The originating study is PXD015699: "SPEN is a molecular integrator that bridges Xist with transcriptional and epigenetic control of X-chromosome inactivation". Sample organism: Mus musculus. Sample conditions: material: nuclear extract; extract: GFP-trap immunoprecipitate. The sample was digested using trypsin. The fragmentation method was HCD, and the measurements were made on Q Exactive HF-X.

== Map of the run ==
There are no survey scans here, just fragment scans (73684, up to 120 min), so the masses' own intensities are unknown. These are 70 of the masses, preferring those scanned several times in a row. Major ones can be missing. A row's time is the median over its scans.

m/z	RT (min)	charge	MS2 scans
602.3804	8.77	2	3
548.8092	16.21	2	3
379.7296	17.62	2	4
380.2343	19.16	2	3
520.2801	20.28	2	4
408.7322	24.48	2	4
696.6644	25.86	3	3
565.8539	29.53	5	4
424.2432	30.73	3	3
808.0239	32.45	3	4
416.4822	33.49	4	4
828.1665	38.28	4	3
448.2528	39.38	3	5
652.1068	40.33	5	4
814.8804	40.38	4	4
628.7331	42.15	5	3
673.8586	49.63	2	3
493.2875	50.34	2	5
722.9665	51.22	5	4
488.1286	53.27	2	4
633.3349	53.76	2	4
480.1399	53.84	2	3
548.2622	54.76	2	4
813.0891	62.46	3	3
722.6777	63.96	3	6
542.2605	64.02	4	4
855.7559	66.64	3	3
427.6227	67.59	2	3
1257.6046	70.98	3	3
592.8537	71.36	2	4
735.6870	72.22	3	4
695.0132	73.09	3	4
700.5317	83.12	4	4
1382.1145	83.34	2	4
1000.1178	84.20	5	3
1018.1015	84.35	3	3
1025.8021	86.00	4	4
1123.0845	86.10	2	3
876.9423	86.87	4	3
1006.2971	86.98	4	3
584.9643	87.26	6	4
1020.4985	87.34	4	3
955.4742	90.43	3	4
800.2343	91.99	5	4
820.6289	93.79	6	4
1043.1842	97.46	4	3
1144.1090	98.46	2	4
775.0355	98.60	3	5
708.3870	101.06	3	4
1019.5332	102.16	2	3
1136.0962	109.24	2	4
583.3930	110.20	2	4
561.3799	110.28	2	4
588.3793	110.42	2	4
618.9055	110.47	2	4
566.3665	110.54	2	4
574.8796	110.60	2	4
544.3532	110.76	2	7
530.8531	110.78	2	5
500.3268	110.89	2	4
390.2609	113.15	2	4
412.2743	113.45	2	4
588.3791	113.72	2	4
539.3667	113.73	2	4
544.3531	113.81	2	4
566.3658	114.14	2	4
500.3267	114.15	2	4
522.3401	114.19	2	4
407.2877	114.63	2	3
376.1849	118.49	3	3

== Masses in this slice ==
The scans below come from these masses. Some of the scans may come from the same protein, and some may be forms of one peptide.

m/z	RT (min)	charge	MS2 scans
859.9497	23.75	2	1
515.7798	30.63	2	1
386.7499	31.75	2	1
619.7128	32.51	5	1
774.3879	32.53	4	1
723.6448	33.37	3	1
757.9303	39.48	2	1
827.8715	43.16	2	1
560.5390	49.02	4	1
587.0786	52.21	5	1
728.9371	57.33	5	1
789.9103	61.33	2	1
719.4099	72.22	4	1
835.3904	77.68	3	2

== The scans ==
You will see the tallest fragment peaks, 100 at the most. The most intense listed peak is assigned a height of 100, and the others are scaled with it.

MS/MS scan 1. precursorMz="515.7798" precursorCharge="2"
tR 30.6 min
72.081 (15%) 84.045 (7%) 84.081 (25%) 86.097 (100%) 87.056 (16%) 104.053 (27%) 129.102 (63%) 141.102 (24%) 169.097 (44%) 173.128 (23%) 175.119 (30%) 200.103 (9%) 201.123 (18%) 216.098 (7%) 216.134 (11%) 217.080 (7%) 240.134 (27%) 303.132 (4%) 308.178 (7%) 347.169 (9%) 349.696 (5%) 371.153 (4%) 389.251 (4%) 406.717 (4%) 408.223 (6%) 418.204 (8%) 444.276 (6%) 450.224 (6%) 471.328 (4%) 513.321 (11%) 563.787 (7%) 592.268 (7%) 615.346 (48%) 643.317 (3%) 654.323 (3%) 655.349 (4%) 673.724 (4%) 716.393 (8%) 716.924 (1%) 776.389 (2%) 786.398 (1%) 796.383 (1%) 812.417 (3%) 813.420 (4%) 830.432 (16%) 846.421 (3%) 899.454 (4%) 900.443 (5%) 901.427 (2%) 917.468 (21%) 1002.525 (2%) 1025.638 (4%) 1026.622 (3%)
Sequences that fit:
* ISNTPELTR [99%]
Protein: Breast cancer type 1 susceptibility protein homolog (Brca1, P48754)
Fragment assignments:
175.12 y1 +R
389.25 y3 +LT
615.35 y5 +PE
308.18 y5²⁺
716.39 y6 +T
830.43 y7 +N
917.47 y8 +S
201.12 b2 +IS
349.70 y6-H2O²⁺
406.72 y7-H2O²⁺
899.45 y8-H2O
900.44 y8-NH3
173.13 a2
216.10 int NT
303.13 int SNT
84.05 Imm-E-H2O
86.10 Imm-L/I
87.06 Imm-N

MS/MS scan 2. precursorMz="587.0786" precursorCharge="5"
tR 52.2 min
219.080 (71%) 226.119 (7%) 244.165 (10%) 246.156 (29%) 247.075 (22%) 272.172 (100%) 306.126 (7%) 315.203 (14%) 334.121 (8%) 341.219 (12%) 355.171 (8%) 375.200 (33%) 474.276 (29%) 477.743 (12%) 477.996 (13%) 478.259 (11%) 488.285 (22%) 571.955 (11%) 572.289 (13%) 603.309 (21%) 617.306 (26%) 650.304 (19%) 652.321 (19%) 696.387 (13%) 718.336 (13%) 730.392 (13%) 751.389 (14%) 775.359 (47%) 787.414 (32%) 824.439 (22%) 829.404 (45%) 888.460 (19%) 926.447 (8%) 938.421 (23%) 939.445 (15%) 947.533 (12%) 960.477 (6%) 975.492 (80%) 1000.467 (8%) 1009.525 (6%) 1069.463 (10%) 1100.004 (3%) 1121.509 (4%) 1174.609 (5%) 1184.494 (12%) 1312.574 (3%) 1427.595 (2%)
Sequences that fit:
* DMAQSIYRPSKNLDKDMYGDDLEAR [99%]
Protein: SNW domain-containing protein 1 (Snw1, Q9CSN1)
Fragment assignments:
246.16 y2 +AR
375.20 y3 +E
488.29 y4 +L
603.31 y5 +D
718.34 y6 +D
775.36 y7 +G
938.42 y8 +Y
1069.46 y9 +M
1184.49 y10 +D
1312.57 y11 +K
829.40 y21³⁺
939.45 y24³⁺ +MAQ
247.08 b2 +DM
219.08 a2

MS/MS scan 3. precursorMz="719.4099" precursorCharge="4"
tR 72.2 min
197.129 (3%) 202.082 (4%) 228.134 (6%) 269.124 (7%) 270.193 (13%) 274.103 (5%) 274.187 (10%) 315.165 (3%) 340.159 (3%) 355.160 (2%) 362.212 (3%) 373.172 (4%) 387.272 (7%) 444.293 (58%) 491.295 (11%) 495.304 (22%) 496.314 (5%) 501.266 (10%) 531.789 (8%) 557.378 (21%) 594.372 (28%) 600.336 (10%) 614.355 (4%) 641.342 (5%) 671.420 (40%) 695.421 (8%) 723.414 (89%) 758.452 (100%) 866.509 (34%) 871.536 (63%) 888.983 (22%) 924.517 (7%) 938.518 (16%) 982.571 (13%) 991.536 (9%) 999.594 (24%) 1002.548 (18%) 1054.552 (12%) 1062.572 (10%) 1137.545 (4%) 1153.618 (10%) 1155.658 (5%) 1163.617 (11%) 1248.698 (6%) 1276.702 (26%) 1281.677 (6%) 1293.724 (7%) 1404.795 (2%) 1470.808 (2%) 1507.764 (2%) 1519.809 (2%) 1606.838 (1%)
Sequences that fit:
* RLPQVEPGNATLKDSLGVQLSNLGIVR [99%]
Protein: Breast cancer type 1 susceptibility protein homolog (Brca1, P48754)
Fragment assignments:
274.19 y2 +VR
387.27 y3 +I
444.29 y4 +G
557.38 y5 +L
671.42 y6 +N
758.45 y7 +S
871.54 y8 +L
999.59 y9 +Q
270.19 b2 +RL
495.30 b4 +PQ
594.37 b5 +V
723.41 b6 +E
362.21 b6²⁺
991.54 b9 +PGN
1062.57 b10 +A
531.79 b10²⁺
1163.62 b11 +T
1276.70 b12 +L
1404.80 b13 +K
888.98 b17²⁺
938.52 b18²⁺ +V
1002.55 b19²⁺ +Q
982.57 y9-NH3
491.30 y9-H2O²⁺
695.42 a6
1248.70 a12
202.08 int SN
228.13 int QV
269.12 int PGN
315.17 int LSN
340.16 int PGNA
373.17 int DSLG

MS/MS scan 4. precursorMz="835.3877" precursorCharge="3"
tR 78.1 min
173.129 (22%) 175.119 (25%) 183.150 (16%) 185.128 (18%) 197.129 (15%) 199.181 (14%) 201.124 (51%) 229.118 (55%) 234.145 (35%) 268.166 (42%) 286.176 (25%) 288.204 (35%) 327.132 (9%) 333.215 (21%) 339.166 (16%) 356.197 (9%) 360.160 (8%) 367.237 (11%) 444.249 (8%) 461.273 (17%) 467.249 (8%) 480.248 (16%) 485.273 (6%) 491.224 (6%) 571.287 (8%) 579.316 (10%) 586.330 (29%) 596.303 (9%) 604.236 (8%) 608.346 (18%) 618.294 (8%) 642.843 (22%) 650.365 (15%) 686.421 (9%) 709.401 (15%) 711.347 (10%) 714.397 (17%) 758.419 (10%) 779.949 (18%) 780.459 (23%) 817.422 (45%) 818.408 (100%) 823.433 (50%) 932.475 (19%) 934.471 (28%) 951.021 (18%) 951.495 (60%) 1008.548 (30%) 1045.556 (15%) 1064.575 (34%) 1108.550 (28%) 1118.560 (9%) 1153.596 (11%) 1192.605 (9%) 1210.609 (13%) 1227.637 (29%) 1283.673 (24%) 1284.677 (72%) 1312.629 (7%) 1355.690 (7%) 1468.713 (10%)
Sequences that fit:
* VEMEDSELDTQYLQNTFQVSK [99%]
Protein: Breast cancer type 1 susceptibility protein homolog (Brca1, P48754)
Fragment assignments:
234.15 y2 +SK
333.22 y3 +V
461.27 y4 +Q
608.35 y5 +F
823.43 y7 +NT
951.50 y8 +Q
1064.58 y9 +L
1227.64 y10 +Y
1355.69 y11 +Q
229.12 b2 +VE
360.16 b3 +M
604.24 b5 +ED
444.25 y4-NH3
934.47 y8-NH3
467.25 y8-H2O²⁺
1210.61 y10-NH3
201.12 a2
356.20 int LQN
491.22 int QNTF

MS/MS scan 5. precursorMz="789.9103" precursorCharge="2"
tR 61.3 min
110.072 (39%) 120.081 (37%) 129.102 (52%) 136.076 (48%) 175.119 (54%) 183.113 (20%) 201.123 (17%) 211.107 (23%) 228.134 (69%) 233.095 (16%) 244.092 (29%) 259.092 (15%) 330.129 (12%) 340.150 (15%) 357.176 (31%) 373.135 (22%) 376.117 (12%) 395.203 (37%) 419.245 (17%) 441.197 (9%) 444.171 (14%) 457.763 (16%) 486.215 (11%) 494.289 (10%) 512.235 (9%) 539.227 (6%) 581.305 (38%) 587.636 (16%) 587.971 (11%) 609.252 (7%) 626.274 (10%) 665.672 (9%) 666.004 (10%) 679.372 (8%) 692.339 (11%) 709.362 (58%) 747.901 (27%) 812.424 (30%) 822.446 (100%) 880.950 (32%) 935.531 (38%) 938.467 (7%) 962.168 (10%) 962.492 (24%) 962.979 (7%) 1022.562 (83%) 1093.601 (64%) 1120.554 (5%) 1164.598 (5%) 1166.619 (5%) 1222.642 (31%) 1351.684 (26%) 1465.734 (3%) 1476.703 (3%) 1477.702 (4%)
Sequences that fit:
* LNEEASIIQSVGYR [99%]
Protein: Breast cancer type 1 susceptibility protein homolog (Brca1, P48754)
Fragment assignments:
175.12 y1 +R
395.20 y3 +GY
581.31 y5 +SV
709.36 y6 +Q
822.45 y7 +I
935.53 y8 +I
1022.56 y9 +S
1093.60 y10 +A
1222.64 y11 +E
1351.68 y12 +E
1465.73 y13 +N
228.13 b2 +LN
357.18 b3 +E
486.22 b4 +E
692.34 y6-NH3
211.11 b2-NH3
340.15 b3-NH3
626.27 b6-H2O
183.11 int SI-H2O
201.12 int SI
244.09 int NE
259.09 int EE
330.13 int EEA
373.14 int NEE
444.17 int NEEA
136.08 Imm-Y

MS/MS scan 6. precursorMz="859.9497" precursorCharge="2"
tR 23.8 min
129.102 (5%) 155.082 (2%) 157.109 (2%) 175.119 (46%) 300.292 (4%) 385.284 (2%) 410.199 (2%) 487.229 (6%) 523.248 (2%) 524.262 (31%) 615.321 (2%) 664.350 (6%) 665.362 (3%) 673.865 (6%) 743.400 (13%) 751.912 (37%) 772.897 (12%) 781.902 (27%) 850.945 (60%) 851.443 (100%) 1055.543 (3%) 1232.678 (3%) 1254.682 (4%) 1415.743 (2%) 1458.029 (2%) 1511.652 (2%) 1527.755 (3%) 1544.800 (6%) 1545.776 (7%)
Sequences that fit:
* TDNRKPLTEGRFER [90%]
Protein: Breast cancer type 1 susceptibility protein homolog (Brca1, P48754)
Fragment assignments:
175.12 y1 +R
664.35 y5
1232.68 y10
751.91 y12²⁺ +NR
487.23 b4
615.32 b5 +K
1055.54 b9
1415.74 b12 +GRF
1544.80 b13 +E
772.90 b13²⁺
157.11 y1-H2O
743.40 y12-NH3²⁺
1527.76 b13-NH3
850.95 prec-H2O²⁺
851.44 prec-NH3²⁺

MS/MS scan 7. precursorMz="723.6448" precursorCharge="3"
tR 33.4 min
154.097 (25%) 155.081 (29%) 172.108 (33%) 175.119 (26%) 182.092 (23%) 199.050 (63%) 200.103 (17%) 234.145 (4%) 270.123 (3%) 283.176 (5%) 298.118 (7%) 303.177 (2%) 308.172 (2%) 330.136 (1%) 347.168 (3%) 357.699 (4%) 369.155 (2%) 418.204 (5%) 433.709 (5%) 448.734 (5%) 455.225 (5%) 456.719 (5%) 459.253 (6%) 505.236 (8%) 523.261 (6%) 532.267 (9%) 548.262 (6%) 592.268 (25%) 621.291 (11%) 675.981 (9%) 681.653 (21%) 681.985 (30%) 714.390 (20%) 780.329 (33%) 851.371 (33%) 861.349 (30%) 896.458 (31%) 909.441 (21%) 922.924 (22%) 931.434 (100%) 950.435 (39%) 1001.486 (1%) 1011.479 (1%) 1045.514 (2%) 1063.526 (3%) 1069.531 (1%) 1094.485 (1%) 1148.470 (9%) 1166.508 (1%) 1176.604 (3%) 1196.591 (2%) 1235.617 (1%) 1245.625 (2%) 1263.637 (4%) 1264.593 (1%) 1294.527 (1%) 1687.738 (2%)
Sequences that fit: no peptide assigned

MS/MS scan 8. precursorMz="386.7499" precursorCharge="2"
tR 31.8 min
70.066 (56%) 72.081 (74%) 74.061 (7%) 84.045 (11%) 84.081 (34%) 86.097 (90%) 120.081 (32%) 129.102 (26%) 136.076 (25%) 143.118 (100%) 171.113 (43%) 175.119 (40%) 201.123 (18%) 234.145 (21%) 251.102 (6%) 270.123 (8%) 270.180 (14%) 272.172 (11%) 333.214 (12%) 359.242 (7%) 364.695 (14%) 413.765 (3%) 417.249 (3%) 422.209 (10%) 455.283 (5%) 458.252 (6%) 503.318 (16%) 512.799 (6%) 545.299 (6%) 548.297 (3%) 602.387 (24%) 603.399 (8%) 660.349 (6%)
Sequences that fit:
* AVVGIVSK [95%]
Protein: Breast cancer type 1 susceptibility protein homolog (Brca1, P48754)
Fragment assignments:
234.15 y2 +SK
333.21 y3 +V
503.32 y5 +GI
602.39 y6 +V
171.11 b2 +AV
270.18 b3 +V
129.10 y1-H2O
143.12 a2
72.08 Imm-V
84.08 Imm-K-NH3
86.10 Imm-L/I

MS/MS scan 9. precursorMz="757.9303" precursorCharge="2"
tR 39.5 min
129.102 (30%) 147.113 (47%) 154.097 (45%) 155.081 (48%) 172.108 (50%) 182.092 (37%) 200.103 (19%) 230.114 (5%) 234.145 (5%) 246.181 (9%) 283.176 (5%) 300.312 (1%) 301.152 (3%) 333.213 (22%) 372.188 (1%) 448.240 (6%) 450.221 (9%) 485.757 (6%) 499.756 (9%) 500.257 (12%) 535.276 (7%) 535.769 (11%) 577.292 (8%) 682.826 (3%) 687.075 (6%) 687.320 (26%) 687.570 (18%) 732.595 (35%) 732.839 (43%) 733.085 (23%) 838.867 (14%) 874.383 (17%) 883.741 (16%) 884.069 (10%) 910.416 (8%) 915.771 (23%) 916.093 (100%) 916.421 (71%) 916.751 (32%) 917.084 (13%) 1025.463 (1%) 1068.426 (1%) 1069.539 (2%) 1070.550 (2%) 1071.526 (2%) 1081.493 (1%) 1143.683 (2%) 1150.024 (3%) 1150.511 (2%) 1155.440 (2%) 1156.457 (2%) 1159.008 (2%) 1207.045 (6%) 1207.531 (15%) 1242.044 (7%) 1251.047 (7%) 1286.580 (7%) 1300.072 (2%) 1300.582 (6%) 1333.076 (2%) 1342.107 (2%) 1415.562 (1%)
Sequences that fit:
* SAAAAGADKAVVGIVSK [90%]
Protein: Breast cancer type 1 susceptibility protein homolog (Brca1, P48754)
Fragment assignments:
147.11 y1 +K
234.15 y2 +S
333.21 y3 +V
1143.68 y12
230.11 b3 +SAA
301.15 b4 +A
372.19 b5 +A
129.10 y1-H2O
448.24 b11-H2O²⁺

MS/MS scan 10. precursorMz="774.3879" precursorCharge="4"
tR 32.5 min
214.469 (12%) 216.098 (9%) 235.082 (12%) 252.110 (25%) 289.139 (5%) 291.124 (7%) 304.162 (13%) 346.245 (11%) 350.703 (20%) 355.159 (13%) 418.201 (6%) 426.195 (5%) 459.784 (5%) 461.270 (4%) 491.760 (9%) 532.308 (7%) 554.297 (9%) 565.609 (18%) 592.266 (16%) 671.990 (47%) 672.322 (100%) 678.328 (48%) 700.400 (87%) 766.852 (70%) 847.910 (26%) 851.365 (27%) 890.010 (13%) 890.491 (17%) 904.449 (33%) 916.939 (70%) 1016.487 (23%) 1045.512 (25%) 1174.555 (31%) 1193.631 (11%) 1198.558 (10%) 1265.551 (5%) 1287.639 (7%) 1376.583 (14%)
Sequences that fit:
* NHSNQQPAGHLREPQLIEDTEPAADAKK [90%]
Protein: Breast cancer type 1 susceptibility protein homolog (Brca1, P48754)
Fragment assignments:
346.25 y3 +AKK
461.27 y4 +D
532.31 y5 +A
700.40 y7 +PA
350.70 y7²⁺
1045.51 y10 +DTE
1174.56 y11 +E
1287.64 y12 +I
1193.63 y22²⁺
252.11 b2 +NH
291.12 b5²⁺ +SNQ
355.16 b6²⁺ +Q
847.91 b15²⁺
565.61 b15³⁺
904.45 b16²⁺ +L
235.08 b2-NH3
426.20 int PAADA
554.30 int PAADAK

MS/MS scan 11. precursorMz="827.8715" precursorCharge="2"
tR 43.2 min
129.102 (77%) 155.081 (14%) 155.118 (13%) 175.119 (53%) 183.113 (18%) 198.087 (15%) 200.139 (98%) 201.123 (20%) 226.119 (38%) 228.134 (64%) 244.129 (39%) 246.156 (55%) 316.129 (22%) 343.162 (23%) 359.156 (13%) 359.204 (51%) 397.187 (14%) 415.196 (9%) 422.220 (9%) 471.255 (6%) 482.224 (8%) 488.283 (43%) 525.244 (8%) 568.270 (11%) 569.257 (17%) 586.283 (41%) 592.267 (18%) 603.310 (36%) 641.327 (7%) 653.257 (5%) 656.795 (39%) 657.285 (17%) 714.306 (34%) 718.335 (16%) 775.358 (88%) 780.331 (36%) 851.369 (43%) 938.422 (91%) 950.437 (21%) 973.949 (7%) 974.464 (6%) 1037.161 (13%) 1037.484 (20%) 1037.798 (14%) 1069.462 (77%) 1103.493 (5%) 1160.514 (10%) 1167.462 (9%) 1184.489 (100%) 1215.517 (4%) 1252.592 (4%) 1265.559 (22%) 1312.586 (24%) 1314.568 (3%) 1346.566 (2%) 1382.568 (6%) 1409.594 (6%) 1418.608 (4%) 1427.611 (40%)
Relative to scan 2, this peptide measures about 1276.63 Da lighter. Shared peaks include scan 2's y4, y5, y6, y7, y8, y9, y10 and y11.
Sequences that fit:
* NLDKDMYGDDLEAR [99%]
Protein: SNW domain-containing protein 1 (Snw1, Q9CSN1)
Fragment assignments:
175.12 y1 +R
246.16 y2 +A
488.28 y4 +LE
603.31 y5 +D
718.34 y6 +D
775.36 y7 +G
938.42 y8 +Y
1069.46 y9 +M
1184.49 y10 +D
1312.59 y11 +K
656.80 y11²⁺
1427.61 y12 +D
714.31 y12²⁺
228.13 b2 +NL
343.16 b3 +D
471.26 b4 +K
586.28 b5 +D
1167.46 b10
1409.59 b12 +LE
568.27 b5-H2O
569.26 b5-NH3
200.14 a2
244.13 int DK
359.16 int DKD

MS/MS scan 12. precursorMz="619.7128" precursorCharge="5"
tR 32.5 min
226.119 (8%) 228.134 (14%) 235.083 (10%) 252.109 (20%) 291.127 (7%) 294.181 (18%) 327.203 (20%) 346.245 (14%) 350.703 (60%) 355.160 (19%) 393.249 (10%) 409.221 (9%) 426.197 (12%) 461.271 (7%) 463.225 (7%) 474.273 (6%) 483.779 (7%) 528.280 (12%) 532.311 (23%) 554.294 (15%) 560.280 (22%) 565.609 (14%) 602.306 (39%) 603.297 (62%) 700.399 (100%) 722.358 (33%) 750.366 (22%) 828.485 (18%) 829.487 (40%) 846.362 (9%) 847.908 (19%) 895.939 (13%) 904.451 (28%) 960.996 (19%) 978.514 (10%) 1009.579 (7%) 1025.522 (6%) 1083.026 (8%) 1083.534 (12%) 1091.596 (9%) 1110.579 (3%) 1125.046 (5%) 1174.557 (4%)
The same neutral mass as scan 10, in a different charge state and at about the same time. The peaks in common include scan 10's b15³⁺, b16²⁺, y3, y4, y5, y7, y7²⁺ and y11.
Sequences that fit:
* NHSNQQPAGHLREPQLIEDTEPAADAKK [90%]
Protein: Breast cancer type 1 susceptibility protein homolog (Brca1, P48754)
Fragment assignments:
346.25 y3 +AKK
461.27 y4 +D
532.31 y5 +A
700.40 y7 +PA
350.70 y7²⁺
1174.56 y11
252.11 b2 +NH
291.13 b5²⁺ +SNQ
355.16 b6²⁺ +Q
847.91 b15²⁺
565.61 b15³⁺
904.45 b16²⁺ +L
603.30 b16³⁺
961.00 b17²⁺ +I
1025.52 b18²⁺ +E
1083.03 b19²⁺ +D
722.36 b19³⁺
235.08 b2-NH3
895.94 b16-NH3²⁺
1125.05 b20-NH3²⁺
226.12 int QP
426.20 int PAADA
554.29 int PAADAK
1083.53 b19²⁺ isotope

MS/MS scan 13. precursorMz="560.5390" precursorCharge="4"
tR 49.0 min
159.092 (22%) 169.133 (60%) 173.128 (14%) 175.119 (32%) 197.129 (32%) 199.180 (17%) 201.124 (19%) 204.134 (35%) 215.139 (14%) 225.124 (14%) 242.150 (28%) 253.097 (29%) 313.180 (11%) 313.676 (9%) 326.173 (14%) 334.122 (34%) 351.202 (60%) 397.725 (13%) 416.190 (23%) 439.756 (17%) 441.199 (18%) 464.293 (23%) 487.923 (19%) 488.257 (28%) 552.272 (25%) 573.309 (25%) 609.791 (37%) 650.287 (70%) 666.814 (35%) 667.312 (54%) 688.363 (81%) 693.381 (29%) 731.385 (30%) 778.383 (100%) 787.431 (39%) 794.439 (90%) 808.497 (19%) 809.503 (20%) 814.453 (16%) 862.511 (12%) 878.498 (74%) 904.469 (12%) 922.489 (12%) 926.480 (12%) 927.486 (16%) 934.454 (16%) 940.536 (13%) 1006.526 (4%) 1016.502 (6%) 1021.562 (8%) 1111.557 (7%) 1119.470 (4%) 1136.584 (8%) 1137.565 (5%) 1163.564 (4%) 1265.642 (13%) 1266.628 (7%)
Sequences that fit:
* SGRDFSKPVEDNISDKIFGK [99%]
Protein: Breast cancer type 1 susceptibility protein homolog (Brca1, P48754)
Fragment assignments:
204.13 y2 +GK
351.20 y3 +F
464.29 y4 +I
794.44 y7 +SDK
397.73 y7²⁺
1021.56 y9 +NI
1136.58 y10 +D
1265.64 y11 +E
731.39 y13²⁺ +PV
487.92 y13³⁺
416.19 b4
650.29 b6 +FS
778.38 b7 +K
552.27 b10²⁺ +PVE
609.79 b11²⁺ +D
666.81 b12²⁺ +N
326.17 int PVE
441.20 int PVED
488.26 y13³⁺ isotope
667.31 b12²⁺ isotope

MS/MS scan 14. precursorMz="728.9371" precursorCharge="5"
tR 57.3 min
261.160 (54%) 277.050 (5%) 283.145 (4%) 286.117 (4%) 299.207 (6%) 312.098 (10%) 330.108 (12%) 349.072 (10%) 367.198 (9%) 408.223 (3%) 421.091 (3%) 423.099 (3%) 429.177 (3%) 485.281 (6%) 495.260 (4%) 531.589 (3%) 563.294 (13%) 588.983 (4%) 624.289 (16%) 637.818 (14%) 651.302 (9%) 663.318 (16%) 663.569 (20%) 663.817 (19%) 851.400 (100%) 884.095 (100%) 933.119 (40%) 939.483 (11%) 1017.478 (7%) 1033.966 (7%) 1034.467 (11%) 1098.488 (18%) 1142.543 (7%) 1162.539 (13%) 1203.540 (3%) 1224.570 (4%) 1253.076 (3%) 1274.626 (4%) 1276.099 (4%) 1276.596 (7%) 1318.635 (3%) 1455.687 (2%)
Sequences that fit: no reliable match

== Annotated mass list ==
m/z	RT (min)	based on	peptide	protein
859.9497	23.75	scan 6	TDNRKPLTEGRFER	Brca1
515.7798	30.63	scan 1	ISNTPELTR	Brca1
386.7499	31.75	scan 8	AVVGIVSK	Brca1
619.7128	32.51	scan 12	NHSNQQPAGHLREPQLIEDTEPAADAKK	Brca1
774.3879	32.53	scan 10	NHSNQQPAGHLREPQLIEDTEPAADAKK	Brca1
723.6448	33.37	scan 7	no label	-
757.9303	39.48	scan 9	SAAAAGADKAVVGIVSK	Brca1
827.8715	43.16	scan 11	NLDKDMYGDDLEAR	Snw1
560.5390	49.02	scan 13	SGRDFSKPVEDNISDKIFGK	Brca1
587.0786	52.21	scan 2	DMAQSIYRPSKNLDKDMYGDDLEAR	Snw1
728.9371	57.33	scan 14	no label	-
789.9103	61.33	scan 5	LNEEASIIQSVGYR	Brca1
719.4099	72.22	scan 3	RLPQVEPGNATLKDSLGVQLSNLGIVR	Brca1
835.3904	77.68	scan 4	VEMEDSELDTQYLQNTFQVSK	Brca1

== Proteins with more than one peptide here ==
- Scans 1, 3, 4, 5, 6, 8, 9, 10, 12 and 13: 9 peptides of Breast cancer type 1 susceptibility protein homolog (Brca1, P48754). These scans cover residues 118-131, 136-162, 441-460, 646-673, 835-855, 975-988, 1196-1204 and 1561-1577 of its 1812 residues.
- Scans 2 and 11: 2 peptides of SNW domain-containing protein 1 (Snw1, Q9CSN1). These scans cover residues 442-466 of its 536 residues.